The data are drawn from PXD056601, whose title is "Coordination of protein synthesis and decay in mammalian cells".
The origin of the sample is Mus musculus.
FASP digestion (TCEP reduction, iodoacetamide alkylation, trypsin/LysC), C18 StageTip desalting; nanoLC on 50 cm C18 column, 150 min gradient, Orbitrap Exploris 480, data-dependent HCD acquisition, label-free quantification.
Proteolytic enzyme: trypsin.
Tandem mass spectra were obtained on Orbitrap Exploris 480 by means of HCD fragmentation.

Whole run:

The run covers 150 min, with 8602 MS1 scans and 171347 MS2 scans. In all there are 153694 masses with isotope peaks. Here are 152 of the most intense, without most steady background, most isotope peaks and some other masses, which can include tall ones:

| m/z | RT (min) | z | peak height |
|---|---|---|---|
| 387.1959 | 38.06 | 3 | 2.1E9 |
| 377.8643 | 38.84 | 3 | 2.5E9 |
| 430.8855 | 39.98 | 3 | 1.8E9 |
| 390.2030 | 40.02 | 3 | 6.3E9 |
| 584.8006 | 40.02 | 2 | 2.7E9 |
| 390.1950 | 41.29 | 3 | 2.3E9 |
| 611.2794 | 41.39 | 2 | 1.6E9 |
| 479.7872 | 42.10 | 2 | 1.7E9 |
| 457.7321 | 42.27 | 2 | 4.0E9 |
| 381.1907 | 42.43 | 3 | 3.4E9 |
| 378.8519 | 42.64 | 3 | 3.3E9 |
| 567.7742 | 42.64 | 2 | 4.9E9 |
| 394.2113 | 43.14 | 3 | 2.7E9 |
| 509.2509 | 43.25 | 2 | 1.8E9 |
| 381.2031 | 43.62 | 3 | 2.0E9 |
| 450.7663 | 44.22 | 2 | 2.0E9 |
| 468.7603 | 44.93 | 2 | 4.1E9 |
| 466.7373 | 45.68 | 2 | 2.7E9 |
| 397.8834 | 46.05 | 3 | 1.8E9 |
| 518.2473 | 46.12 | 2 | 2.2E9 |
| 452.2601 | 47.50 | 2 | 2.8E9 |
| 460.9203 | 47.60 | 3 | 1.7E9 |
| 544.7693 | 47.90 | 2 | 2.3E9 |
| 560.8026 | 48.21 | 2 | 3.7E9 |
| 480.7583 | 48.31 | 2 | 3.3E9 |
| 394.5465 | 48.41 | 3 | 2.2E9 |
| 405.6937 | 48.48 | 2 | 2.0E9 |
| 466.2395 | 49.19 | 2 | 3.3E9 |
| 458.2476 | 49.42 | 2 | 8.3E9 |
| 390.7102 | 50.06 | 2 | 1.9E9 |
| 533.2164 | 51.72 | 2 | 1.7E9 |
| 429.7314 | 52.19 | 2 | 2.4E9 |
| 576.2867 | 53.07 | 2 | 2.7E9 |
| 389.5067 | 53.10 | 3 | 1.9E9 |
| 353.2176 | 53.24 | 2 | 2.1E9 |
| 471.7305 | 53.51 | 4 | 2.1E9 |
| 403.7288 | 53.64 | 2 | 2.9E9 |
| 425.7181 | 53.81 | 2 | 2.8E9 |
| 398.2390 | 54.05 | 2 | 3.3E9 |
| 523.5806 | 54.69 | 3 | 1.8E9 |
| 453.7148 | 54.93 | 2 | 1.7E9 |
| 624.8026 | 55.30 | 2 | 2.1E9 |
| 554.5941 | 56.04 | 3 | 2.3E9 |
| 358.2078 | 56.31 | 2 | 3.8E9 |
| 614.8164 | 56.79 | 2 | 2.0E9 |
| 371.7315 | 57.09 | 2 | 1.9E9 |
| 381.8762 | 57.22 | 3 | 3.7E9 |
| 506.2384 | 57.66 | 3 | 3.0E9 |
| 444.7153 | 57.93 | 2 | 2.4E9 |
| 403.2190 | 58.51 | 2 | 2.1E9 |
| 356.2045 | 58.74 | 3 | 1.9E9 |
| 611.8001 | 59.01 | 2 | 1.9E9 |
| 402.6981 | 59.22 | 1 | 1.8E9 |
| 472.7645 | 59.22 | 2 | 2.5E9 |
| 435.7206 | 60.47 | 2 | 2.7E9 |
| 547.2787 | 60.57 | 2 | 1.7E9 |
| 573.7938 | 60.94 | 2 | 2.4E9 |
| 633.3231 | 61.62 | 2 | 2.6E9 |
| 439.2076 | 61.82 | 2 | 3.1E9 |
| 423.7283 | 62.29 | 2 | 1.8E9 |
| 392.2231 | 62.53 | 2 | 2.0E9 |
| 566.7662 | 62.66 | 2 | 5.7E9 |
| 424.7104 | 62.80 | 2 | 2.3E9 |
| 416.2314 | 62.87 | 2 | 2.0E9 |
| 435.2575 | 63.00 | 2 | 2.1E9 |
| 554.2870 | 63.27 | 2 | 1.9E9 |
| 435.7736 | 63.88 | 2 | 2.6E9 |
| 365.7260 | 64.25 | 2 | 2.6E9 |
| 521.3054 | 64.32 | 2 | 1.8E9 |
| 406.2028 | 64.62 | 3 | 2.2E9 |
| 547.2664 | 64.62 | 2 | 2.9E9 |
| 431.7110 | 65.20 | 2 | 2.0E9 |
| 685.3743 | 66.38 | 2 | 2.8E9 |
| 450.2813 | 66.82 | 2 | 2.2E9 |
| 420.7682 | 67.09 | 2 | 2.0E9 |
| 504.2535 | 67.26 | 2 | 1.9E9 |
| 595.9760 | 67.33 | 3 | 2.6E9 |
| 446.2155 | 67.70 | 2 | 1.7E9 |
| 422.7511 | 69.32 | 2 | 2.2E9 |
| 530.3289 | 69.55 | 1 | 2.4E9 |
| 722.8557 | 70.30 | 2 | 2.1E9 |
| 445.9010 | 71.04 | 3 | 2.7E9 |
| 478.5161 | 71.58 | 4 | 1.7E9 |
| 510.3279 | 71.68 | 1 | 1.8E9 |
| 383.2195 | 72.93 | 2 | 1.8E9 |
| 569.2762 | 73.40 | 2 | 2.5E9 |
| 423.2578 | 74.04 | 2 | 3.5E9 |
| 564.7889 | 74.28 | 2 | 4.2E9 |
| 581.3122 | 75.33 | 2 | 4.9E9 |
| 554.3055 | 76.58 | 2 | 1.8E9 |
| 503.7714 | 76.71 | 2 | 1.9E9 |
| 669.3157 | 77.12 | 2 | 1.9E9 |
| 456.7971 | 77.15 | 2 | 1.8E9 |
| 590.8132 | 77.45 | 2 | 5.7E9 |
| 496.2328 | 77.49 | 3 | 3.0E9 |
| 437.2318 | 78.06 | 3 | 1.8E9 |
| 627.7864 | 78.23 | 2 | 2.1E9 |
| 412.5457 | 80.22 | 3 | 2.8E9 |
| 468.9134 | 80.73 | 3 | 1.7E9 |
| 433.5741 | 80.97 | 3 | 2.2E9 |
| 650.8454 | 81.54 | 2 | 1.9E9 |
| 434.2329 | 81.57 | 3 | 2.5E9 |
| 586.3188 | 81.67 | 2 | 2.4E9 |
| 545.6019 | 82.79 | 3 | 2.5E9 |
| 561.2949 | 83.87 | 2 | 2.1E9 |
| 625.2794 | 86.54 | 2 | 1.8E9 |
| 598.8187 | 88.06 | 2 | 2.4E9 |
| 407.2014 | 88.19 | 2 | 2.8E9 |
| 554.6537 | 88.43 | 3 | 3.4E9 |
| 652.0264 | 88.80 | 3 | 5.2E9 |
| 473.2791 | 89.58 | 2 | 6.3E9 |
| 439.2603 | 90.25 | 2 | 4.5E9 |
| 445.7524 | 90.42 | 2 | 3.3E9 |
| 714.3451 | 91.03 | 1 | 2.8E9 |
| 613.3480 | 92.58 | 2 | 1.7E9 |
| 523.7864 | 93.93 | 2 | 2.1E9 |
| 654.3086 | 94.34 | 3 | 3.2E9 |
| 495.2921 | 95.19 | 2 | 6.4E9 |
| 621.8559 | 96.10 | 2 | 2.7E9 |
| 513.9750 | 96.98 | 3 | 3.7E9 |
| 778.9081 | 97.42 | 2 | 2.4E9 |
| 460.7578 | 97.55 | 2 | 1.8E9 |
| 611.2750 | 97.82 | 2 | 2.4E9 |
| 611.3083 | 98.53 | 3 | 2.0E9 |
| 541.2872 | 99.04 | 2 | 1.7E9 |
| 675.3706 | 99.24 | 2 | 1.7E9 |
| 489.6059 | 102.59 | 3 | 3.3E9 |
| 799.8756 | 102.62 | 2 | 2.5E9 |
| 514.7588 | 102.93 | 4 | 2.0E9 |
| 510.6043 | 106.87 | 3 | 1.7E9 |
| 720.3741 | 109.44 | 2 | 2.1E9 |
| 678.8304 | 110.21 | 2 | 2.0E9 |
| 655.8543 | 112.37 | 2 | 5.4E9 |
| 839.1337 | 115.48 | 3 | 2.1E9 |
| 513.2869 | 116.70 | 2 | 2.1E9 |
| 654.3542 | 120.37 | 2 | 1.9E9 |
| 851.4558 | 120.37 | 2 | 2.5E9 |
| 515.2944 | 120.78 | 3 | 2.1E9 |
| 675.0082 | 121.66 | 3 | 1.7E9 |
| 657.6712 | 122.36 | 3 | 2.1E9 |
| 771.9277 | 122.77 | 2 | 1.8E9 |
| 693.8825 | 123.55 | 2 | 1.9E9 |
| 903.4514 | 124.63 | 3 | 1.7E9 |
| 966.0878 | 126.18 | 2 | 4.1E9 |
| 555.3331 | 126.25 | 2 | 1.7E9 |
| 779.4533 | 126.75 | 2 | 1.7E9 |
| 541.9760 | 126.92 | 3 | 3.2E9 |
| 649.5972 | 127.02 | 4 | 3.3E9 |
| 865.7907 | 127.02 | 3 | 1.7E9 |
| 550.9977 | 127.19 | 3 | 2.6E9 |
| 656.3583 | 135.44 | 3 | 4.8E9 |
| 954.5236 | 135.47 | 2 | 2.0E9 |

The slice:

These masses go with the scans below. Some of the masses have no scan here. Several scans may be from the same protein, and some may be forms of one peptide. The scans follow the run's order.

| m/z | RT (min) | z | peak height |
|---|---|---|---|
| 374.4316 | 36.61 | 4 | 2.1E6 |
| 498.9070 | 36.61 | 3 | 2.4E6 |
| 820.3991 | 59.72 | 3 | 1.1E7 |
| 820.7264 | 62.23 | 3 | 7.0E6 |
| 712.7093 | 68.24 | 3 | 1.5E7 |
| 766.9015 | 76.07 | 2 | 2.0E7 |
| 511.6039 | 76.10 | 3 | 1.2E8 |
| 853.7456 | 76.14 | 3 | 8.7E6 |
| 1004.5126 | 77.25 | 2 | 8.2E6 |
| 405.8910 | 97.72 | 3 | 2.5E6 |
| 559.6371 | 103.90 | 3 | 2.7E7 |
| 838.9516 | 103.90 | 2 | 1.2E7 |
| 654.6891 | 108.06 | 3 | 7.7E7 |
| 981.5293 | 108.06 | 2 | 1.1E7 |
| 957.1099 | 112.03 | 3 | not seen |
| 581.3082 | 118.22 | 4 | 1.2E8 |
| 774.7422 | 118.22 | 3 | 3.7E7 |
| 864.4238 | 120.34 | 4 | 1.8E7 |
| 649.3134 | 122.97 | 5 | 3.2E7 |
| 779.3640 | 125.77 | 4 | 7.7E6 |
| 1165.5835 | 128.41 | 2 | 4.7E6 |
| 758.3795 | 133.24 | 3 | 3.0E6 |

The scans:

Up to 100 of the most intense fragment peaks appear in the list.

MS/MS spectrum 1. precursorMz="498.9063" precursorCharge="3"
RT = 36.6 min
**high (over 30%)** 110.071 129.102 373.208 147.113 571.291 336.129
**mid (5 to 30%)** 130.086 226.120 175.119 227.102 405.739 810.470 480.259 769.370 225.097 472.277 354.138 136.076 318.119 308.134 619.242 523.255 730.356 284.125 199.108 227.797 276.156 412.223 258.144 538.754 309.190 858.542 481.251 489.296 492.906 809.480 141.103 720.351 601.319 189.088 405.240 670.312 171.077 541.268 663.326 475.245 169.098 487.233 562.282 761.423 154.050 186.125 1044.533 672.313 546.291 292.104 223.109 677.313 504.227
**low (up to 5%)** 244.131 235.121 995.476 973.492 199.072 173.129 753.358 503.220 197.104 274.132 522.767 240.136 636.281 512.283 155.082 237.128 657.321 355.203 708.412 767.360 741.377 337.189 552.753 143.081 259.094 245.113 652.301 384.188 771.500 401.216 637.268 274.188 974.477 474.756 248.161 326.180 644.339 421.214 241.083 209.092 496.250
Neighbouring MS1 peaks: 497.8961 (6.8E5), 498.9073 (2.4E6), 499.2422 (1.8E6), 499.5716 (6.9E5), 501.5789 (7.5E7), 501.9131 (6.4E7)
Peak annotations:
  147.113 y1 +K
  276.156 y2 +E
  373.208 y3 +P
  472.277 y4 +V
  601.319 y5 +E
  730.356 y6 +E
  973.492 y8 +DK
  1044.533 y9 +A
  522.767 y9^2
  571.291 y10^2 +P
  354.138 b3 +ESH
  637.268 b6 +PAD
  129.102 y1-18
  130.086 y1-17
  258.144 y2-18
  355.203 y3-18
  421.214 y7-17^2
  562.282 y10-18^2
  199.072 b2-18
  336.129 b3-18
  504.227 b5-18
  619.242 b6-18
  503.220 b9-18^2
  552.753 b10-18^2
  189.088 a2
  492.906 precursor-18^3
  141.103 internal-PA-28
  169.098 internal-PA
  197.104 internal-SH-28
  199.108 internal-PE-28
  209.092 internal-PE-18
  225.097 internal-SH
  227.102 internal-PE
  235.121 internal-HP
  241.083 internal-EE-18
  244.131 internal-DK
  259.094 internal-EE
  284.125 internal-PAD
  412.223 internal-PADK
  110.071 Imm-H
Putative peptide: ESHPADKEEVPEK
Confidence: 99%
Alternatives: none close

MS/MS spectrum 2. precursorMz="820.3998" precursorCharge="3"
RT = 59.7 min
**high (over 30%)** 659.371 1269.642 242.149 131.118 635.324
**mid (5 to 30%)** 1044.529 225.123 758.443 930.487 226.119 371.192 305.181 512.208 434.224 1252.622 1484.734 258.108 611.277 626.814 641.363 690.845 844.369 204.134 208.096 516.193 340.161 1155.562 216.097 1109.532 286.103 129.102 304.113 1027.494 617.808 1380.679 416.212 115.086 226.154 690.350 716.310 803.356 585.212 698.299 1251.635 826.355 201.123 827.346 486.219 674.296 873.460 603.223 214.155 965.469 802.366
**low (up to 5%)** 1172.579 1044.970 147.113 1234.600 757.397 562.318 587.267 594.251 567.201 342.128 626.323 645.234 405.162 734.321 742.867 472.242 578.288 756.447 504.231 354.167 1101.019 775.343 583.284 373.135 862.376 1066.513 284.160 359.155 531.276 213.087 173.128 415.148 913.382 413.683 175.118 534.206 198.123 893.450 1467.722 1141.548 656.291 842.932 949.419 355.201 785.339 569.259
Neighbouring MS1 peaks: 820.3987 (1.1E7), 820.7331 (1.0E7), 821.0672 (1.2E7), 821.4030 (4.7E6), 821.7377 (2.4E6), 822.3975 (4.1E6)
Peak annotations:
  147.113 y1 +K
  204.134 y2 +G
  305.181 y3 +T
  434.224 y4 +E
  562.318 y5 +K
  659.371 y6 +P
  758.443 y7 +V
  873.460 y8 +D
  930.487 y9 +G
  1044.529 y10 +N
  1172.579 y11 +Q
  1269.642 y12 +P
  635.324 y12^2
  1484.734 y14 +SQ
  742.867 y14^2
  842.932 y16^2 +SL
  893.450 y17^2 +T
  1109.532 y21^2
  242.149 b2 +LQ
  371.192 b3 +E
  472.242 b4 +T
  674.296 b6 +SD
  775.343 b7 +T
  862.376 b8 +S
  129.102 y1-18
  416.212 y4-18
  641.363 y6-18
  1027.494 y10-17
  1155.562 y11-17
  578.288 y11-17^2
  1251.635 y12-18
  1252.622 y12-17
  626.323 y12-18^2
  626.814 y12-17^2
  1380.679 y13-17
  690.350 y13-18^2
  690.845 y13-17^2
  1101.019 y21-17^2
  225.123 b2-17
  354.167 b3-17
  656.291 b6-18
  844.369 b8-18
  214.155 a2
  173.128 internal-SL-28
  198.123 internal-QP-28
  201.123 internal-SL
  216.097 internal-SQ
  226.119 internal-QP
  226.154 internal-PK
  258.108 internal-QE
  286.103 internal-TSD-18
  304.113 internal-TSD
  340.161 internal-PQN
  359.155 internal-QET
  405.162 internal-TSDT
  512.208 internal-PQNGD
  611.277 internal-PQNGDV
Putative peptide: LQETSDTSLSQPQNGDVPKETGK
Confidence: 99%
Alternatives: none close

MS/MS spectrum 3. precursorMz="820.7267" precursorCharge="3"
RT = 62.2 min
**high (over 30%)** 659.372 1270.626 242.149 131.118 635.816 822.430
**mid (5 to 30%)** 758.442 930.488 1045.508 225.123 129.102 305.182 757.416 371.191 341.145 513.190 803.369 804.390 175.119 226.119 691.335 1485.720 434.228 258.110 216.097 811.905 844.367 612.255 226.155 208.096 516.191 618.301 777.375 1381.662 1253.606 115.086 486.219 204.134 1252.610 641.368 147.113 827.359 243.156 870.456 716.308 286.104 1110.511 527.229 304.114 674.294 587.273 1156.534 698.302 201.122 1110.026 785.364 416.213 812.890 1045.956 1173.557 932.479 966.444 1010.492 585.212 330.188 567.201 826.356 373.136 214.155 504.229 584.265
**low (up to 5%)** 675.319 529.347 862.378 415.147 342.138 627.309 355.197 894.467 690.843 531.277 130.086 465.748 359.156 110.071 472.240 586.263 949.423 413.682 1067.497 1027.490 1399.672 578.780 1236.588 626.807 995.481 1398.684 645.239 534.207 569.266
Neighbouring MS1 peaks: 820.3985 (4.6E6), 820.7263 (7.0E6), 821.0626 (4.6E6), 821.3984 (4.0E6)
Against scan 2, this peptide measures about 0.98 Da heavier. The peaks in common include that scan's b8, y1, y2, y3, y4, y6, y7 and y9. Shifted by that mass, divided by the ion's charge: that scan's y10 to 1045.508, y12 to 1270.626, y12^2 to 635.816, y14 to 1485.720, y21^2 to 1110.026.
Peak annotations:
  147.113 y1 +K
  204.134 y2 +G
  305.182 y3 +T
  434.228 y4 +E
  659.372 y6 +PK
  330.188 y6^2
  758.442 y7 +V
  930.488 y9 +GD
  465.748 y9^2
  1045.508 y10 +N[Deamidated]
  1270.626 y12 +PQ
  635.816 y12^2
  1398.684 y13 +Q
  1485.720 y14 +S
  1110.026 y21^2
  242.149 b2 +LQ
  371.191 b3 +E
  472.240 b4 +T
  674.294 b6 +SD
  862.378 b8 +TS
  129.102 y1-18
  130.086 y1-17
  416.213 y4-18
  578.780 y11-17^2
  1252.610 y12-18
  1253.606 y12-17
  626.807 y12-18^2
  627.309 y12-17^2
  1381.662 y13-17
  690.843 y13-18^2
  691.335 y13-17^2
  225.123 b2-17
  844.367 b8-18
  214.155 a2
  201.122 internal-SL
  216.097 internal-SQ
  226.119 internal-QP
  226.155 internal-PK
  258.110 internal-QE
  286.104 internal-TSD-18
  304.114 internal-TSD
  341.145 internal-PQN[Deamidated]
  355.197 internal-PKE
  359.156 internal-QET
  513.190 internal-PQN[Deamidated]GD
Putative peptide: LQETSDTSLSQPQN[Deamidated]GDVPKETGK
Confidence: 95%
Alternatives: none close

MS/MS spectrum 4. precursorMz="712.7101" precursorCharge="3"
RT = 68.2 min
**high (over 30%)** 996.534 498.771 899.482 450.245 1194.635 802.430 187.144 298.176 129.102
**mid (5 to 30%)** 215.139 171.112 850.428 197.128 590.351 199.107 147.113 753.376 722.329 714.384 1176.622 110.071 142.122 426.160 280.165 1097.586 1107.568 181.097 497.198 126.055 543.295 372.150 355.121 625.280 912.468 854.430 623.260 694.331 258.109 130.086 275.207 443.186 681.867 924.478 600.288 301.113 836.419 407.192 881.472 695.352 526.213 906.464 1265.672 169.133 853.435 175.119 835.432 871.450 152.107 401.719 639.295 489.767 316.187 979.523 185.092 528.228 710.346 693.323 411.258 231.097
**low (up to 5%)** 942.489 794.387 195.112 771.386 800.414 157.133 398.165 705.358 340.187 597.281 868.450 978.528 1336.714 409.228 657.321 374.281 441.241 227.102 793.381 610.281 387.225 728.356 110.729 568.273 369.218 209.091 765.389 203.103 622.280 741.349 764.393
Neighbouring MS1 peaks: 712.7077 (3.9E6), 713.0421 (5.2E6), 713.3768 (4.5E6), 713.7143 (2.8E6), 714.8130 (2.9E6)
Peak annotations:
  147.113 y1 +K
  275.207 y2 +K
  590.351 y5 +SEV
  802.430 y7 +PD
  401.719 y7^2
  899.482 y8 +P
  450.245 y8^2
  996.534 y9 +P
  498.771 y9^2
  1097.586 y10 +T
  1194.635 y11 +P
  1265.672 y12 +A
  1336.714 y13 +A
  854.430 y17^2
  215.139 b2 +LT
  316.187 b3 +T
  800.414 b8
  871.450 b9 +A
  942.489 b10 +A
  129.102 y1-18
  130.086 y1-17
  881.472 y8-18
  441.241 y8-18^2
  978.528 y9-18
  489.767 y9-18^2
  1176.622 y11-18
  753.376 y15-17^2
  197.128 b2-18
  298.176 b3-18
  411.258 b4-18
  853.435 b9-18
  924.478 b10-18
  187.144 a2
  171.112 internal-PT-28
  181.097 internal-PT-18
  185.092 internal-TT-18
  195.112 internal-PP
  199.107 internal-PT
  203.103 internal-TT
  258.109 internal-GEA
  301.113 internal-NGE
  372.150 internal-ANGE
  387.225 internal-TTLA
  407.192 internal-PPPD
  526.213 internal-PPDSE
  528.228 internal-PDSEV
  625.280 internal-PPDSEV
Putative peptide: LTTLANGEAAPTPPPDSEVKK
Confidence: 99%
Alternatives: none close

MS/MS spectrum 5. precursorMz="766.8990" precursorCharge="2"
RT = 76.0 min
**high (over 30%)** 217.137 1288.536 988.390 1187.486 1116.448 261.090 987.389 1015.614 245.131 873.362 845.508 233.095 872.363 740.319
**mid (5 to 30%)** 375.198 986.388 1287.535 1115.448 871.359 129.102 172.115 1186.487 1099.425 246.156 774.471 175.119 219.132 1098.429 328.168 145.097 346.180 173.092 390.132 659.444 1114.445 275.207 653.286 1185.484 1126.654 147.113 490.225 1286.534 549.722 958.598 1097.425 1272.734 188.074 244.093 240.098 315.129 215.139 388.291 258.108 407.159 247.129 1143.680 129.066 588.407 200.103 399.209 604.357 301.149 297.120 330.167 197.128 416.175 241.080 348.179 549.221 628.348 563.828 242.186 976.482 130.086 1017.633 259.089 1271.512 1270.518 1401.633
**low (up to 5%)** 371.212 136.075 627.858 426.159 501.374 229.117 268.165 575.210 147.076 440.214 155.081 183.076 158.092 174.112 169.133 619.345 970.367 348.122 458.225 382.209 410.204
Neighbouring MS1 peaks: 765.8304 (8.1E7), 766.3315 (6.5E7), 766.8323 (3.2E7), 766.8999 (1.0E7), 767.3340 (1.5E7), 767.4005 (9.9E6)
Peak annotations:
  147.113 y1 +K
  275.207 y2 +K
  388.291 y3 +L
  501.374 y4 +L
  588.407 y5 +S
  659.444 y6 +A
  774.471 y7 +D
  845.508 y8 +A
  958.598 y9 +L
  1015.614 y10 +G
  1143.680 y11 +Q
  261.090 b2 +ME
  390.132 b3 +E
  575.210 b5 +QG
  129.102 y1-18
  130.086 y1-17
  1126.654 y11-17
  563.828 y11-17^2
  627.858 y12-18^2
  628.348 y12-17^2
  233.095 a2
  258.108 internal-ADA
  297.120 internal-EQG-18
  315.129 internal-EQG
Putative peptide: MEEQGLADASLLKK
Confidence: 99%
Alternatives: none close
Probable second peptide in the scan: MLTAQDMSYDEAR/2 at m/z 765.83, with y1 175.119, b2 245.131, y2 246.156, b3 346.180, y3 375.198, y4 490.225, y5 653.286, y6 740.319, y7 871.359, y8 986.388, y9 1114.445, y10 1185.484, y11 1286.534

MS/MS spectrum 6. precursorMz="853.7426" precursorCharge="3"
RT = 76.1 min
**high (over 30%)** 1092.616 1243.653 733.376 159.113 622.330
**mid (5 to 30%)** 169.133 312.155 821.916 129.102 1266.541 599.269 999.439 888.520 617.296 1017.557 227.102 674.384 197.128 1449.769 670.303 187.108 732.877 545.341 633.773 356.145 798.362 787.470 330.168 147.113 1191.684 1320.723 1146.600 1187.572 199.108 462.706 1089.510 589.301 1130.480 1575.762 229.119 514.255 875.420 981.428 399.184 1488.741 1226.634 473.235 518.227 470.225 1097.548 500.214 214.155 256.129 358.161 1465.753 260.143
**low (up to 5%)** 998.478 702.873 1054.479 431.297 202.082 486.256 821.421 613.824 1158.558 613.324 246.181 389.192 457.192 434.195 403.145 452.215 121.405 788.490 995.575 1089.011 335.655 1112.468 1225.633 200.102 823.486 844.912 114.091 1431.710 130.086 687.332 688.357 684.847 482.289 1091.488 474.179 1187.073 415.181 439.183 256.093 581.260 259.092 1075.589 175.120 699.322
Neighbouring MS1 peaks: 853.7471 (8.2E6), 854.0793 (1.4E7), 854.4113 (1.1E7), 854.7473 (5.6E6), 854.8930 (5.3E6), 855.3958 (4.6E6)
Peak annotations:
  147.113 y1 +K
  246.181 y2 +V
  431.297 y4 +GK
  545.341 y5 +N
  674.384 y6 +E
  787.470 y7 +L
  888.520 y8 +T
  1017.557 y9 +E
  1146.600 y10 +E
  1243.653 y11 +P
  622.330 y11^2
  1431.710 y13 +GM
  1488.741 y14 +G
  1575.762 y15 +S
  1089.011 y21^2
  1187.073 y23^2 +PV
  187.108 b2 +SV
  129.102 y1-18
  130.086 y1-17
  1225.633 y11-18
  1226.634 y11-17
  613.324 y11-18^2
  159.113 a2
  202.082 internal-SGG
  312.155 internal-PVD
  356.145 internal-PEE
  399.184 internal-PVDS
  403.145 internal-DSAE
  457.192 internal-PEET
  470.225 internal-PVDSA
  599.269 internal-PVDSAE
  699.322 internal-PEETLE
  613.824 y11-18^2 iso1
  1089.510 y21^2 iso1
  1187.572 y23^2 iso1
Putative peptide: SVPVDSAEAQSGGMPEETLENGKVK
Confidence: 99%
Alternatives: none close

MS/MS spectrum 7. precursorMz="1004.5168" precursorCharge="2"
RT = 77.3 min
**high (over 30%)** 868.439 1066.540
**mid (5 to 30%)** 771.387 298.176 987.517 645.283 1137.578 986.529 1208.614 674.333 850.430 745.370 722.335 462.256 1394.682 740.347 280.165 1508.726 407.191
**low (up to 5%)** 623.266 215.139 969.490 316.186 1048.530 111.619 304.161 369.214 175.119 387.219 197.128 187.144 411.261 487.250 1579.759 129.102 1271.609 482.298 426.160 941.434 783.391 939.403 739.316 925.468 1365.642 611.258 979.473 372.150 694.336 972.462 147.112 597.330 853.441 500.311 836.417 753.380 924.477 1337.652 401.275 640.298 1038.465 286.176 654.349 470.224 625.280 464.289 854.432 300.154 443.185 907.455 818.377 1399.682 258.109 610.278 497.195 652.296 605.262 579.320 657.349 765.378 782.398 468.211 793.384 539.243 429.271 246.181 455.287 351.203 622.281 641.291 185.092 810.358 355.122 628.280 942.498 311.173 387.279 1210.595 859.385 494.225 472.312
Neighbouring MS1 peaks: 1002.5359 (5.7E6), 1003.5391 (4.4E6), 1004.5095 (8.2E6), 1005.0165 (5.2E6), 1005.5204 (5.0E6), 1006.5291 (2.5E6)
Relative to scan 4, the neutral mass is about 128.09 Da lighter. Recurring here: scan 4's b2, b3 and y1. Moved by the same mass: scan 4's y5 to 462.256 (y4 here), y7 to 674.333 (y6 here), y8 to 771.387 (y7 here), y9 to 868.439 (y8 here), y10 to 969.490 (y9 here).
Peak annotations:
  147.112 y1 +K
  246.181 y2 +V
  462.256 y4 +SE
  674.333 y6 +PD
  771.387 y7 +P
  868.439 y8 +P
  969.490 y9 +T
  1066.540 y10 +P
  1137.578 y11 +A
  1208.614 y12 +A
  1337.652 y13 +E
  1394.682 y14 +G
  1508.726 y15 +N
  1579.759 y16 +A
  215.139 b2 +LT
  316.186 b3 +T
  429.271 b4 +L
  500.311 b5 +A
  129.102 y1-18
  753.380 y7-18
  850.430 y8-18
  1048.530 y10-18
  197.128 b2-18
  298.176 b3-18
  411.261 b4-18
  482.298 b5-18
  597.330 b6-17
  654.349 b7-17
  782.398 b8-18
  783.391 b8-17
  853.441 b9-18
  854.432 b9-17
  924.477 b10-18
  925.468 b10-17
  187.144 a2
  401.275 a4
  472.312 a5
  258.109 internal-GEA
  286.176 internal-TLA
  372.150 internal-ANGE
  407.191 internal-PPPD
  494.225 internal-PPPDS
  623.266 internal-PPPDSE
  625.280 internal-PPDSEV
Putative peptide: LTTLANGEAAPTPPPDSEVK
Confidence: 99%
Alternatives: none close

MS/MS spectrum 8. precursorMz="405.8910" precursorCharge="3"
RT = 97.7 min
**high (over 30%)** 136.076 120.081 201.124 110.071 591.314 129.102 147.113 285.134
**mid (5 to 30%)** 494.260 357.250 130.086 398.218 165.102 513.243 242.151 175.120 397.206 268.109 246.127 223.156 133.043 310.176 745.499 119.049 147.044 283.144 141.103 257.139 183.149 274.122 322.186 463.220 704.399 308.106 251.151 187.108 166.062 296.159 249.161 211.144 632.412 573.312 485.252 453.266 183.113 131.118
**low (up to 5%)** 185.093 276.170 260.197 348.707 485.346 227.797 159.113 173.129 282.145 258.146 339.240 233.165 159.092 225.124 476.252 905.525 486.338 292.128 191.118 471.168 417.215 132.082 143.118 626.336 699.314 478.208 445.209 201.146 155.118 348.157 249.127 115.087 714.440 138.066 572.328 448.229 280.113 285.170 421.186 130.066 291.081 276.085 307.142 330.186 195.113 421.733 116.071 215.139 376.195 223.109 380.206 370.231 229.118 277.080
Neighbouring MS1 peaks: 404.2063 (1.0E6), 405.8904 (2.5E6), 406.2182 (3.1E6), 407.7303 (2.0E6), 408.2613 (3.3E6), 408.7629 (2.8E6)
Peak annotations:
  147.113 y1 +K
  260.197 y2 +L
  357.250 y3 +P
  485.346 y4 +K
  632.412 y5 +F
  745.499 y6 +L
  905.525 y7 +C[Carbamidomethyl]
  453.266 y7^2
  471.168 b3 +YFC[Carbamidomethyl]
  129.102 y1-18
  130.086 y1-17
  339.240 y3-18
  283.144 a2
  120.081 Imm-F
  133.043 Imm-C(cam)
  136.076 Imm-Y
Putative peptide: YFC[Carbamidomethyl]LFKPLK
Confidence: 99%
Alternatives: none close
Probable second peptide in the scan: DLFHIPPSYK/3 at m/z 406.22, with b2 229.118, y2 310.176, y3 397.206, y4 494.260, b4 513.243, y5 591.314, y6 704.399

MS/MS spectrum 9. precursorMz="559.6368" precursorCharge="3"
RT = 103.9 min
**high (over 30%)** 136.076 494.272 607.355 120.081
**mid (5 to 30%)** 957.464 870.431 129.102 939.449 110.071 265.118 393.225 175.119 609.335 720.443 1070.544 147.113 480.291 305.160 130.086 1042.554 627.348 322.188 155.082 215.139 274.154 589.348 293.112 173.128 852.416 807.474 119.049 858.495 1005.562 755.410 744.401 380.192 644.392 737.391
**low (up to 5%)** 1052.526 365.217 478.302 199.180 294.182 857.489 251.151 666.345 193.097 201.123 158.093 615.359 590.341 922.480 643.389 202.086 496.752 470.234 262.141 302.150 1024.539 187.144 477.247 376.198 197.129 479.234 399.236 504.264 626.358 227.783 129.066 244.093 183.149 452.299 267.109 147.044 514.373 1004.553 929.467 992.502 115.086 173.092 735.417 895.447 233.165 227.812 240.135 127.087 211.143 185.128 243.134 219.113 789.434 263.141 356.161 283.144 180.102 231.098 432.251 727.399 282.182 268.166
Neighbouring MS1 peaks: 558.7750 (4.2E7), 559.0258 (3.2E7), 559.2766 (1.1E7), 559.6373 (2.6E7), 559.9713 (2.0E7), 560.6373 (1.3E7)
Peak annotations:
  175.119 y1 +R
  322.188 y2 +F
  393.225 y3 +A
  494.272 y4 +T
  607.355 y5 +L
  720.443 y6 +L
  807.474 y7 +S
  243.134 b2 +EL
  399.236 b3 +R
  627.348 b5 +VE
  755.410 b6 +Q
  870.431 b7 +D
  957.464 b8 +S
  479.234 b8^2
  1070.544 b9 +L
  158.093 y1-17
  305.160 y2-17
  376.198 y3-17
  477.247 y4-17
  589.348 y5-18
  480.291 b4-18
  609.335 b5-18
  737.391 b6-18
  852.416 b7-18
  939.449 b8-18
  470.234 b8-18^2
  1052.526 b9-18
  215.139 a2
  929.467 a8
  1042.554 a9
  155.082 internal-TA-18
  173.092 internal-TA
  173.128 internal-SL-28
  201.123 internal-SL
  219.113 internal-AF
  244.093 internal-QD
  120.081 Imm-F
Putative peptide: ELRVEQDSLLTAFR
Confidence: 99%
Alternatives: none close
Probable second peptide in the scan: YETEKNNGAGYFLEHLAFK/4 at m/z 558.52, with y1 147.113, b2 293.112, y2 294.182, y3 365.217, y4 478.302, y5 615.359, y6 744.401, y7 857.489, y8 1004.553

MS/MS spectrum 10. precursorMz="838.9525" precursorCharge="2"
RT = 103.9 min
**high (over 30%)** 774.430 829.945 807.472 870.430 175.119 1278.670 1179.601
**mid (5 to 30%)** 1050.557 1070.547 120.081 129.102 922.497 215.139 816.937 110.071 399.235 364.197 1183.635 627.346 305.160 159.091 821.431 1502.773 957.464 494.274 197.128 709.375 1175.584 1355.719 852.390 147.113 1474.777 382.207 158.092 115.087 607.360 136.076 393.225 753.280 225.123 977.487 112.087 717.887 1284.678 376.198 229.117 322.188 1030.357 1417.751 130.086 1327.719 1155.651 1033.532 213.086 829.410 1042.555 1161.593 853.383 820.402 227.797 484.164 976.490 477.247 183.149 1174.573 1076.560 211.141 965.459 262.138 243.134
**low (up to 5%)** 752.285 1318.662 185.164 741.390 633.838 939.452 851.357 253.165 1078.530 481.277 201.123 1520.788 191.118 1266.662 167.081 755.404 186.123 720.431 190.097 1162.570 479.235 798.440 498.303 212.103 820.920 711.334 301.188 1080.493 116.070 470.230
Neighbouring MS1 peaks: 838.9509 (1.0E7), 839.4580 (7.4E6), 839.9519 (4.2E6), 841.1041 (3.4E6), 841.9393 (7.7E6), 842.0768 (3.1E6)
Same neutral mass as scan 9, at another charge and at about the same time. The peaks in common include scan 9's b8^2, b9, y1, y2, y3, y4, y5 and y7.
Peak annotations:
  175.119 y1 +R
  322.188 y2 +F
  393.225 y3 +A
  494.274 y4 +T
  607.360 y5 +L
  807.472 y7 +SL
  922.497 y8 +D
  1050.557 y9 +Q
  1179.601 y10 +E
  1278.670 y11 +V
  717.887 y12^2 +R
  774.430 y13^2 +L
  243.134 b2 +EL
  399.235 b3 +R
  498.303 b4 +V
  627.346 b5 +E
  755.404 b6 +Q
  870.430 b7 +D
  957.464 b8 +S
  479.235 b8^2
  1070.547 b9 +L
  1183.635 b10 +L
  1284.678 b11 +T
  1355.719 b12 +A
  1502.773 b13 +F
  158.092 y1-17
  305.160 y2-17
  376.198 y3-17
  477.247 y4-17
  1033.532 y9-17
  1161.593 y10-18
  1162.570 y10-17
  1417.751 y12-17
  709.375 y12-17^2
  225.123 b2-18
  382.207 b3-17
  481.277 b4-17
  939.452 b8-18
  470.230 b8-18^2
  1266.662 b11-18
  633.838 b11-18^2
  215.139 a2
  1042.555 a9
  1327.719 a12
  829.945 precursor-18^2
  201.123 internal-SL
  229.117 internal-VE
  112.087 Imm-R-17
  120.081 Imm-F
Putative peptide: ELRVEQDSLLTAFR
Confidence: 99%
Alternatives: none close

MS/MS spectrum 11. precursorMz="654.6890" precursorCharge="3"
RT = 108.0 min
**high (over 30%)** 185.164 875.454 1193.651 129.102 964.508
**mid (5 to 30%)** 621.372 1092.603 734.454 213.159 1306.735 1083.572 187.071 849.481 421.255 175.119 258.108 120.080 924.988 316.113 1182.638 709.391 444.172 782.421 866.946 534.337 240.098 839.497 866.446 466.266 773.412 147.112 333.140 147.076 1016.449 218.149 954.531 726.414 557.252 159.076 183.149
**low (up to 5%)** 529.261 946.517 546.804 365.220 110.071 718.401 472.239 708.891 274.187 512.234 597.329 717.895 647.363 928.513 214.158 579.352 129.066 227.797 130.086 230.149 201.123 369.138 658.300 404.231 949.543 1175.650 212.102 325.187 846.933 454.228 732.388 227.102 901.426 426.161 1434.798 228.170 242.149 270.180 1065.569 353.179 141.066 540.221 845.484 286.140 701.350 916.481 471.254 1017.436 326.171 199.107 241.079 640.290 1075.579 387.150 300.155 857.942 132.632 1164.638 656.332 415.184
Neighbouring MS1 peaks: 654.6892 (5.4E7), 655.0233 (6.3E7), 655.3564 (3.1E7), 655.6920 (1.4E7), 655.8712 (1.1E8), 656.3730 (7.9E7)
Peak annotations:
  175.119 y1 +R
  274.187 y2 +V
  421.255 y3 +F
  534.337 y4 +I
  621.372 y5 +S
  734.454 y6 +I
  849.481 y7 +D
  964.508 y8 +D
  1092.603 y9 +K
  546.804 y9^2
  1193.651 y10 +T
  597.329 y10^2
  1306.735 y11 +L
  1434.798 y12 +Q
  717.895 y12^2
  782.421 y13^2 +E
  875.454 y15^2 +GE
  924.988 y16^2 +V
  213.159 b2 +LV
  270.180 b3 +G
  404.231 y3-17
  1075.579 y9-17
  1175.650 y10-18
  708.891 y12-18^2
  709.391 y12-17^2
  773.412 y13-18^2
  866.446 y15-18^2
  866.946 y15-17^2
  916.481 y16-17^2
  185.164 a2
  159.076 internal-GE-28
  187.071 internal-GE
  201.123 internal-IS
  230.149 internal-TK
  240.098 internal-EQ-18
  242.149 internal-QL
  258.108 internal-EQ
  286.140 internal-VGE
  316.113 internal-GEE
  369.138 internal-EEQ-18
  387.150 internal-EEQ
  415.184 internal-VGEE
  444.172 internal-GEEQ
  472.239 internal-EQLT
  120.080 Imm-F
  718.401 y12^2 iso1
Putative peptide: LVGEEQLTKDDISIFVR
Confidence: 99%
Alternatives: none close

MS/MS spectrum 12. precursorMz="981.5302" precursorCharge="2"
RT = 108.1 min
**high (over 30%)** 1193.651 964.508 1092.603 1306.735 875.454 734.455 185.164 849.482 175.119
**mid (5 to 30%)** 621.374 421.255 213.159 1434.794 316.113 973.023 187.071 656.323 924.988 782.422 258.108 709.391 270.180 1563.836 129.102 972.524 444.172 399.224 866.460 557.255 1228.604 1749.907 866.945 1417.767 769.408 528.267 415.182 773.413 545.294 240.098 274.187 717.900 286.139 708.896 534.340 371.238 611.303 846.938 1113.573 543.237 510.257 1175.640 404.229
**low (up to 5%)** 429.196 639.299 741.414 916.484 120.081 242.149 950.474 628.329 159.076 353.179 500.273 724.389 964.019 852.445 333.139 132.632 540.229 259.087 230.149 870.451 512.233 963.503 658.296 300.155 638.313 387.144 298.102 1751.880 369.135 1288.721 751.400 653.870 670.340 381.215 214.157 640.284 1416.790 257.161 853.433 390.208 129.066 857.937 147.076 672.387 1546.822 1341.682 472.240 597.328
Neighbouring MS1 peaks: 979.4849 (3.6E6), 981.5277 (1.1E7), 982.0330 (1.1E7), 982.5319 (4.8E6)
Same neutral mass as scan 11, at another charge and at about the same time. Shared peaks include that scan's y10, y10^2, y11, y12, y12^2, y13^2, y15^2 and y16^2.
Peak annotations:
  175.119 y1 +R
  274.187 y2 +V
  421.255 y3 +F
  534.340 y4 +I
  621.374 y5 +S
  734.455 y6 +I
  849.482 y7 +D
  964.508 y8 +D
  1092.603 y9 +K
  1193.651 y10 +T
  597.328 y10^2
  1306.735 y11 +L
  653.870 y11^2
  1434.794 y12 +Q
  717.900 y12^2
  1563.836 y13 +E
  782.422 y13^2
  846.938 y14^2 +E
  1749.907 y15 +G
  875.454 y15^2
  924.988 y16^2 +V
  213.159 b2 +LV
  270.180 b3 +G
  399.224 b4 +E
  528.267 b5 +E
  656.323 b6 +Q
  769.408 b7 +L
  870.451 b8 +T
  1113.573 b10 +KD
  1228.604 b11 +D
  1341.682 b12 +I
  257.161 y2-17
  404.229 y3-17
  1175.640 y10-18
  1288.721 y11-18
  1416.790 y12-18
  1417.767 y12-17
  708.896 y12-18^2
  709.391 y12-17^2
  1546.822 y13-17
  773.413 y13-18^2
  866.945 y15-17^2
  381.215 b4-18
  510.257 b5-18
  638.313 b6-18
  639.299 b6-17
  751.400 b7-18
  852.445 b8-18
  853.433 b8-17
  185.164 a2
  500.273 a5
  628.329 a6
  741.414 a7
  972.524 precursor-18^2
  973.023 precursor-17^2
  159.076 internal-GE-28
  187.071 internal-GE
  214.157 internal-QL-28
  230.149 internal-TK
  240.098 internal-EQ-18
  242.149 internal-QL
  258.108 internal-EQ
  286.139 internal-VGE
  298.102 internal-GEE-18
  316.113 internal-GEE
  415.182 internal-VGEE
  444.172 internal-GEEQ
  472.240 internal-EQLT
  120.081 Imm-F
Putative peptide: LVGEEQLTKDDISIFVR
Confidence: 99%
Alternatives: none close

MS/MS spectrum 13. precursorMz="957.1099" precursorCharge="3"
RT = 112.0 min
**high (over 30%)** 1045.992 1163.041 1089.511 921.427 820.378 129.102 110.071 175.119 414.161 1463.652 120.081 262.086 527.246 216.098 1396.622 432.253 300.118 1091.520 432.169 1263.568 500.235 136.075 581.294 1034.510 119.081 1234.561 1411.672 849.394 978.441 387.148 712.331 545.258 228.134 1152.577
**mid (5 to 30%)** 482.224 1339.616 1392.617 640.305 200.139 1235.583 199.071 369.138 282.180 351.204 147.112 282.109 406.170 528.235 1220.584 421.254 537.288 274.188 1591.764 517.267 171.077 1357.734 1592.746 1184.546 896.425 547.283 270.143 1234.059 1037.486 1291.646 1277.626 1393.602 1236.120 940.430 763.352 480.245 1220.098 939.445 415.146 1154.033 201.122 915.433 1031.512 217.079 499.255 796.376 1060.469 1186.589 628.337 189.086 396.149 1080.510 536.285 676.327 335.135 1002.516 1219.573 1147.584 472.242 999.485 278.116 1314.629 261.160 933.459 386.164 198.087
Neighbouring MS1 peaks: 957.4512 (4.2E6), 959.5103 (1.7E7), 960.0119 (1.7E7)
Peak annotations:
  147.112 y1 +K
  351.204 y3 +GF
  480.245 y4 +E
  581.294 y5 +T
  712.331 y6 +M
  849.394 y7 +H
  978.441 y8 +E
  1091.520 y9 +I
  1263.568 y11 +GD
  1392.617 y12 +E
  1463.652 y13 +A
  1591.764 y14 +K
  796.376 y14^2
  896.425 y16^2 +SL
  1045.992 y19^2 +PSD
  1089.511 y20^2 +S
  1163.041 y21^2 +F
  1219.573 y22^2 +I
  217.079 b2 +ES
  432.169 b4 +TN
  545.258 b5 +I
  129.102 y1-18
  1037.486 y19-17^2
  1080.510 y20-18^2
  1154.033 y21-18^2
  199.071 b2-18
  300.118 b3-18
  414.161 b4-18
  415.146 b4-17
  527.246 b5-18
  528.235 b5-17
  1060.469 b10-18
  189.086 a2
  517.267 a5
  198.087 internal-TN-18
  200.139 internal-KA
  201.122 internal-SL
  216.098 internal-TN
  228.134 internal-NI
  261.160 internal-IF
  500.235 internal-PSDSL
  110.071 Imm-H
  120.081 Imm-F
Putative peptide: ESTNIFSPSDSLKAEGDIEHMTEGFK
Confidence: 99%
Alternatives: none close

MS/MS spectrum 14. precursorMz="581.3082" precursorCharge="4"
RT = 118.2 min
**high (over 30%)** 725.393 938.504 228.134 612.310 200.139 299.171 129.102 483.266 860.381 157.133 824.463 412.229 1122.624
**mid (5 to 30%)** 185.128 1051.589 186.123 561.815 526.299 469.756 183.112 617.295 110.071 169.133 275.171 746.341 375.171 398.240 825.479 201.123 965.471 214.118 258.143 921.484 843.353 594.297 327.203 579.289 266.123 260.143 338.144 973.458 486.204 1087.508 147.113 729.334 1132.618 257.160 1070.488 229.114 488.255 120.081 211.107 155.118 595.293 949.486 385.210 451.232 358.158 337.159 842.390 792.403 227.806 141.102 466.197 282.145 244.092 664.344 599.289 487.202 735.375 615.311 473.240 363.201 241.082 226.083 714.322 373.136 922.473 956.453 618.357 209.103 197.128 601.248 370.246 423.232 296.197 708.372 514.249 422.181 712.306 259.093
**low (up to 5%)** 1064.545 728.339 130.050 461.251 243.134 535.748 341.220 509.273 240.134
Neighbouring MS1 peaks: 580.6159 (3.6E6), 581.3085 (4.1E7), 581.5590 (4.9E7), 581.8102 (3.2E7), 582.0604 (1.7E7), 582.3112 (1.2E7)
Peak annotations:
  147.113 y1 +K
  275.171 y2 +Q
  412.229 y3 +H
  483.266 y4 +A
  612.310 y5 +E
  725.393 y6 +I
  363.201 y6^2
  824.463 y7 +V
  938.504 y8 +N
  469.756 y8^2
  1051.589 y9 +I
  526.299 y9^2
  1122.624 y10 +A
  561.815 y10^2
  618.357 y11^2 +I
  260.143 b2 +MK
  375.171 b3 +D
  488.255 b4 +L
  617.295 b5 +E
  746.341 b6 +E
  860.381 b7 +N
  973.458 b8 +L
  1087.508 b9 +N
  129.102 y1-18
  257.160 y2-18
  258.143 y2-17
  594.297 y5-18
  708.372 y6-17
  921.484 y8-17
  599.289 b5-18
  843.353 b7-17
  422.181 b7-17^2
  1070.488 b9-17
  535.748 b9-17^2
  157.133 internal-IA-28
  185.128 internal-IA
  186.123 internal-NV-28
  200.139 internal-NL-28
  209.103 internal-AH
  214.118 internal-NV
  226.083 internal-EN-18
  228.134 internal-NL
  241.082 internal-EE-18
  243.134 internal-LE
  244.092 internal-EN
  259.093 internal-EE
  266.123 internal-HQ
  299.171 internal-NIA
  327.203 internal-INV
  338.144 internal-EAH
  341.220 internal-LNI
  358.158 internal-DLE
  373.136 internal-EEN
  398.240 internal-AINV
  451.232 internal-IEAH
  487.202 internal-DLEE
  110.071 Imm-H
Putative peptide: MKDLEENLNIAINVIEAHQK
Confidence: 99%
Alternatives: none close

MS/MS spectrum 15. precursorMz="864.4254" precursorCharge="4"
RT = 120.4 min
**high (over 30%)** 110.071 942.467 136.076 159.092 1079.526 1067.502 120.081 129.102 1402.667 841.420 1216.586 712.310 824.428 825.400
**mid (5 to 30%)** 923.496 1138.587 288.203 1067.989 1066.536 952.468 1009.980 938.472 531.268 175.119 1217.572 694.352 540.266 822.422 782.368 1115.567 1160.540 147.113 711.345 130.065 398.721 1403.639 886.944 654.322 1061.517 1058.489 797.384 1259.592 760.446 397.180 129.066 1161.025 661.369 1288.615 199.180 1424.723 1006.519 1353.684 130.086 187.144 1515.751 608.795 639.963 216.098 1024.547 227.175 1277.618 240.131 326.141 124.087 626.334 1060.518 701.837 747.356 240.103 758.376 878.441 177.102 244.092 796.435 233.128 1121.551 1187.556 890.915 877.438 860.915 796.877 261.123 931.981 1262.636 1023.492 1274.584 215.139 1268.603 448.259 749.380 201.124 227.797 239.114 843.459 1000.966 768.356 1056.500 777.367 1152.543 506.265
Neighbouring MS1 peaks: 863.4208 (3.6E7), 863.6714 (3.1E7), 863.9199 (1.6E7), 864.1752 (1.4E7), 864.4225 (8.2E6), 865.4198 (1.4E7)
Peak annotations:
  175.119 y1 +R
  712.310 y5
  825.400 y6 +I
  938.472 y7 +L
  1066.536 y8 +Q
  1353.684 y11 +SSL
  1424.723 y12 +A
  326.141 b3 +STH
  397.180 b4 +A
  890.915 b16^2
  639.963 b17^3 +H
  877.438 b24^3
  768.356 b14-17^2
  110.071 Imm-H
  120.081 Imm-F
Putative peptide: STHAVELAC[Carbamidomethyl]RDPSQVEHLASSLQLITEC[Carbamidomethyl]FR
Confidence: 90%
Alternatives: none close

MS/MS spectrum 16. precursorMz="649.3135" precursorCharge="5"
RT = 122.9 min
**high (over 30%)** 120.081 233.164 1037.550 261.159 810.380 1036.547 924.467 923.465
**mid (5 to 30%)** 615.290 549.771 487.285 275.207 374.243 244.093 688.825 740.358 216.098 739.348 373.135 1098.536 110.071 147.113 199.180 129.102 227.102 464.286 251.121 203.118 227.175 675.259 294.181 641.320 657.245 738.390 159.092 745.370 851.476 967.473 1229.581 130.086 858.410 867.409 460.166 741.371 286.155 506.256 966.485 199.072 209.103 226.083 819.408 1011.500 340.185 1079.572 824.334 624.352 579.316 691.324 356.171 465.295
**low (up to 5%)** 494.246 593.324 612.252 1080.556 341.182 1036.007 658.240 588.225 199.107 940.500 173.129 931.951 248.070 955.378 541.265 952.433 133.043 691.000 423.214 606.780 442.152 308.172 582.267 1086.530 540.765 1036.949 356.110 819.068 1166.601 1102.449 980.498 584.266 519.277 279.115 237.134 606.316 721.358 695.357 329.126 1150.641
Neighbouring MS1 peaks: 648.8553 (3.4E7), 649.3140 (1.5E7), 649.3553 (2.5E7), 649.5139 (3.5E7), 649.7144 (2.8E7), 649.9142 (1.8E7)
Peak annotations:
  147.113 y1 +K
  275.207 y2 +K
  487.285 y4 +PD
  624.352 y5 +H
  738.390 y6 +N
  851.476 y7 +L
  1011.500 y8 +C[Carbamidomethyl]
  506.256 y8^2
  1098.536 y9 +S
  549.771 y9^2
  1229.581 y10 +M
  615.290 y10^2
  688.825 y11^2 +F
  745.370 y12^2 +L
  858.410 y14^2 +PE
  931.951 y15^2 +F
  967.473 y16^2 +A
  1036.007 y17^2 +H
  691.000 y17^3
  819.068 y20^3 +VWV
  244.093 b2 +NE
  373.135 b3 +E
  460.166 b4 +S
  588.225 b5 +Q
  675.259 b6 +S
  129.102 y1-18
  130.086 y1-17
  721.358 y6-17
  540.765 y9-18^2
  541.265 y9-17^2
  606.780 y10-17^2
  226.083 b2-18
  356.110 b3-17
  442.152 b4-18
  657.245 b6-18
  658.240 b6-17
  216.098 a2
  308.172 internal-VHA
  340.185 internal-PEL
  341.182 internal-PDK
  356.171 internal-HAF
  423.214 internal-WVH
  110.071 Imm-H
  120.081 Imm-F
  133.043 Imm-C(cam)
  159.092 Imm-W
  819.408 y20^3 iso1
Putative peptide: NEESQSIVWVHAFPELFMSC[Carbamidomethyl]LNHPDKK
Confidence: 99%
Alternatives: none close
Probable second peptide in the scan: FILLAC[Carbamidomethyl]DGLFK/2 at m/z 648.86, with b2 261.159, y2 294.181, b3 374.243, y4 464.286, y5 579.316, y6 739.348, y7 810.380, y8 923.465, y9 1036.547

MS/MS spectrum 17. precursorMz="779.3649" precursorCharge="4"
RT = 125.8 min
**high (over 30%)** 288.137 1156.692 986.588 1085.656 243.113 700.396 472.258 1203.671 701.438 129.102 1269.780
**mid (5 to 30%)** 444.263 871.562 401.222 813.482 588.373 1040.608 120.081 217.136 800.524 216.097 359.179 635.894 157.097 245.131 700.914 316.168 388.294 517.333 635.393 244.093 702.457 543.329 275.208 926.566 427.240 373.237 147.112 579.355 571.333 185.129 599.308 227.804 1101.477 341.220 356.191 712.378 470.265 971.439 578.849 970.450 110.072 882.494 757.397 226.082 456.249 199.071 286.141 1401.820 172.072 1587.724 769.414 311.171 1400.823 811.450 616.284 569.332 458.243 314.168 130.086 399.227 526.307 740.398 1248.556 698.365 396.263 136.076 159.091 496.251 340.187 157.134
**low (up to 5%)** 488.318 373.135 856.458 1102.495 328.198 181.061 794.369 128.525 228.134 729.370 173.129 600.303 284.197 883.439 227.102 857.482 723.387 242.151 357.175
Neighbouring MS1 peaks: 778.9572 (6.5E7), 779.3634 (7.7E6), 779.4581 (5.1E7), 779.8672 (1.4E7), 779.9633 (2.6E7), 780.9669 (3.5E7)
Against scan 16, the neutral mass is about 128.10 Da lighter. Shared peaks include scan 16's b2, b3 and y1. Moved by the same mass, divided by the ion's charge: that scan's y5 to 496.251 (y4 here), y7 to 723.387 (y6 here), y9 to 970.450 (y8 here), y10 to 1101.477 (y9 here), y14^2 to 794.369 (y13^2 here).
Peak annotations:
  147.112 y1 +K
  496.251 y4 +HPD
  723.387 y6 +LN
  970.450 y8 +SC[Carbamidomethyl]
  1101.477 y9 +M
  1248.556 y10 +F
  1587.724 y13 +PEL
  794.369 y13^2
  244.093 b2 +NE
  373.135 b3 +E
  129.102 y1-18
  130.086 y1-17
  226.082 b2-18
  216.097 a2
  110.072 Imm-H
  120.081 Imm-F
  159.091 Imm-W
Putative peptide: NEESQSIVWVHAFPELFMSC[Carbamidomethyl]LNHPDK
Confidence: 90%
Alternatives: none close
Probable second peptide in the scan: GNAIYNLLPDIISR/2 at m/z 779.93, with b2 172.072, b4 356.191, y4 488.318, y6 700.396, y7 813.482, y8 926.566, y9 1040.608, y10 1203.671

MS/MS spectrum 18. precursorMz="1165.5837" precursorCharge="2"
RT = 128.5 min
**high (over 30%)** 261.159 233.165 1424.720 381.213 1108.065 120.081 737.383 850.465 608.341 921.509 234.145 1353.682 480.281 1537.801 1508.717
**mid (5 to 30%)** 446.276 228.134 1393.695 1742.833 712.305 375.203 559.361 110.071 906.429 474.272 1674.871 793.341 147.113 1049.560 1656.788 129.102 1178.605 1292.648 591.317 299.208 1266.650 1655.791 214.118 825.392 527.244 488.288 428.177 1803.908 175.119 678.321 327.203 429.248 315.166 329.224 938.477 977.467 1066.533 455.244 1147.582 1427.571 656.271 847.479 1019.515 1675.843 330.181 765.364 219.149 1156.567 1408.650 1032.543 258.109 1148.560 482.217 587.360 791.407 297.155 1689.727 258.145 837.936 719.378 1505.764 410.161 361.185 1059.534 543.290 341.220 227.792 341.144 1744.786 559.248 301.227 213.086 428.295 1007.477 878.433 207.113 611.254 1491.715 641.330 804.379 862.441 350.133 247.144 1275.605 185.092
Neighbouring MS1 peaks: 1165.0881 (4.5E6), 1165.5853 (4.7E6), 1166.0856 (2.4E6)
Relative to scan 15, this peptide measures about 1124.52 Da lighter. Recurring here: that scan's y1, y5, y6, y7, y8, y11 and y12.
Peak annotations:
  175.119 y1 +R
  482.217 y3 +C[Carbamidomethyl]F
  611.254 y4 +E
  712.305 y5 +T
  825.392 y6 +I
  938.477 y7 +L
  1066.533 y8 +Q
  1266.650 y10 +SL
  1353.682 y11 +S
  1424.720 y12 +A
  1537.801 y13 +L
  1674.871 y14 +H
  837.936 y14^2
  1803.908 y15 +E
  1059.534 y18^2 +SQV
  1108.065 y19^2 +P
  213.086 b2 +DP
  428.177 b4 +SQ
  527.244 b5 +V
  793.341 b7 +EH
  906.429 b8 +L
  977.467 b9 +A
  1505.764 b14
  410.161 b4-18
  185.092 a2
  878.433 a8
  1156.567 precursor-18^2
  297.155 internal-SQV-18
  315.166 internal-SQV
  678.321 internal-PSQVEH
  110.071 Imm-H
  120.081 Imm-F
Putative peptide: DPSQVEHLASSLQLITEC[Carbamidomethyl]FR
Confidence: 90%
Alternatives: none close

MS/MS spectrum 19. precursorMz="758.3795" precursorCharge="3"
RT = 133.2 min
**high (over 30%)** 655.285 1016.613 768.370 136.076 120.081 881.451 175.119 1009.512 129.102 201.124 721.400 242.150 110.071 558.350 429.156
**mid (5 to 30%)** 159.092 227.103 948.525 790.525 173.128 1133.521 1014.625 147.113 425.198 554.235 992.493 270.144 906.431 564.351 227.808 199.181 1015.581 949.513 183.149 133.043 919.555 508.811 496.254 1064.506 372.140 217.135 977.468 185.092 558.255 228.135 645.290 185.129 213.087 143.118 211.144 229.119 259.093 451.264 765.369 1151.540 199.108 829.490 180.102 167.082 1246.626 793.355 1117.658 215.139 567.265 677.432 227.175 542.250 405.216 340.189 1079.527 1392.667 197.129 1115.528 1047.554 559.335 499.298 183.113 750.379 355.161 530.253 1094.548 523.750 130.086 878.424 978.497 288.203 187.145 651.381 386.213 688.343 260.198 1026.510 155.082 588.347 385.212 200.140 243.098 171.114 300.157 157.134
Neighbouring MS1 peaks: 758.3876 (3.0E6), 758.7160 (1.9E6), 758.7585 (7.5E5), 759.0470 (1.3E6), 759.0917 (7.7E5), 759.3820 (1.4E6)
Against scan 18, the neutral mass is about 57.04 Da lighter. The peaks in common include that scan's b2, b7, b8, b9 and y1. Shifted by that mass: scan 18's y5 to 655.285, y6 to 768.370, y7 to 881.451, y8 to 1009.512.
Peak annotations:
  175.119 y1 +R
  425.198 y3 +CF
  554.235 y4 +E
  655.285 y5 +T
  768.370 y6 +I
  881.451 y7 +L
  1009.512 y8 +Q
  213.087 b2 +DP
  793.355 b7
  906.431 b8 +L
  977.468 b9 +A
  1064.506 b10 +S
  1151.540 b11 +S
  1392.667 b13 +LQ
  992.493 y8-17
  496.254 y8-18^2
  978.497 y17-18^2
  523.750 b10-18^2
  1133.521 b11-18
  567.265 b11-18^2
  1246.626 b12-18
  185.092 a2
  110.071 Imm-H
  120.081 Imm-F
Putative peptide: DPSQVEHLASSLQLITECFR
Confidence: 99%
Alternatives: none close

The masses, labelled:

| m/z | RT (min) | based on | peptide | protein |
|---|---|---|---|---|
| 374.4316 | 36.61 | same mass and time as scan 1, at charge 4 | ESHPADKEEVPEK | Dnajc16 |
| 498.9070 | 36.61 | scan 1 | ESHPADKEEVPEK | Dnajc16 |
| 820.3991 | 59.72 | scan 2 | LQETSDTSLSQPQNGDVPKETGK | Ddx18 |
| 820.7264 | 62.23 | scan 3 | LQETSDTSLSQPQN[Deamidated]GDVPKETGK | Ddx18 |
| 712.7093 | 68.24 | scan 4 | LTTLANGEAAPTPPPDSEVKK | Ddx18 |
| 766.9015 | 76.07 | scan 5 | MEEQGLADASLLKK | Atxn10 |
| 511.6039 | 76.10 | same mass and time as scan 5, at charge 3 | MEEQGLADASLLKK | Atxn10 |
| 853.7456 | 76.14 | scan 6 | SVPVDSAEAQSGGMPEETLENGKVK | Ddx18 |
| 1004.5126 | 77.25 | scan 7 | LTTLANGEAAPTPPPDSEVK | Ddx18 |
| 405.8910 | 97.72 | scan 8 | YFC[Carbamidomethyl]LFKPLK | Dnajc16 |
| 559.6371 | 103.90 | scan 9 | ELRVEQDSLLTAFR | Atxn10 |
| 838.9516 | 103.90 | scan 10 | ELRVEQDSLLTAFR | Atxn10 |
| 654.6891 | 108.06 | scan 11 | LVGEEQLTKDDISIFVR | Atxn10 |
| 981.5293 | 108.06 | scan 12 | LVGEEQLTKDDISIFVR | Atxn10 |
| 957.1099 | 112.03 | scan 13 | ESTNIFSPSDSLKAEGDIEHMTEGFK | Atxn10 |
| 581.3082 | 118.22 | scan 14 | MKDLEENLNIAINVIEAHQK | Atxn10 |
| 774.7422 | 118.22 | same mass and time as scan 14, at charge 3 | MKDLEENLNIAINVIEAHQK | Atxn10 |
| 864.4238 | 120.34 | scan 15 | STHAVELAC[Carbamidomethyl]RDPSQVEHLASSLQLITEC[Carbamidomethyl]FR | Atxn10 |
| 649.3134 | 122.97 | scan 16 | NEESQSIVWVHAFPELFMSC[Carbamidomethyl]LNHPDKK | Atxn10 |
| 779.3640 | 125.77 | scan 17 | NEESQSIVWVHAFPELFMSC[Carbamidomethyl]LNHPDK | Atxn10 |
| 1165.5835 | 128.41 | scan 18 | DPSQVEHLASSLQLITEC[Carbamidomethyl]FR | Atxn10 |
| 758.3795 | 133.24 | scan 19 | DPSQVEHLASSLQLITECFR | Atxn10 |

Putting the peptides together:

- Scans 1 and 8: 2 peptides of DnaJ homolog subfamily C member 16 (Dnajc16, Q80TN4). These scans cover residues 565-577 and 705-713 of its 772 residues.
- Scans 2, 3, 4, 6 and 7: 4 peptides of ATP-dependent RNA helicase DDX18 (Ddx18, Q8K363). These scans cover residues 27-49, 60-84 and 90-110 of its 660 residues.
- Scans 5, 9, 10, 11, 12, 13, 14, 15, 16, 17, 18 and 19: 9 peptides of Ataxin-10 (Atxn10, P28658). These scans cover residues 57-86, 120-133, 146-172, 190-209, 254-270, 346-371 and 439-452 of its 475 residues.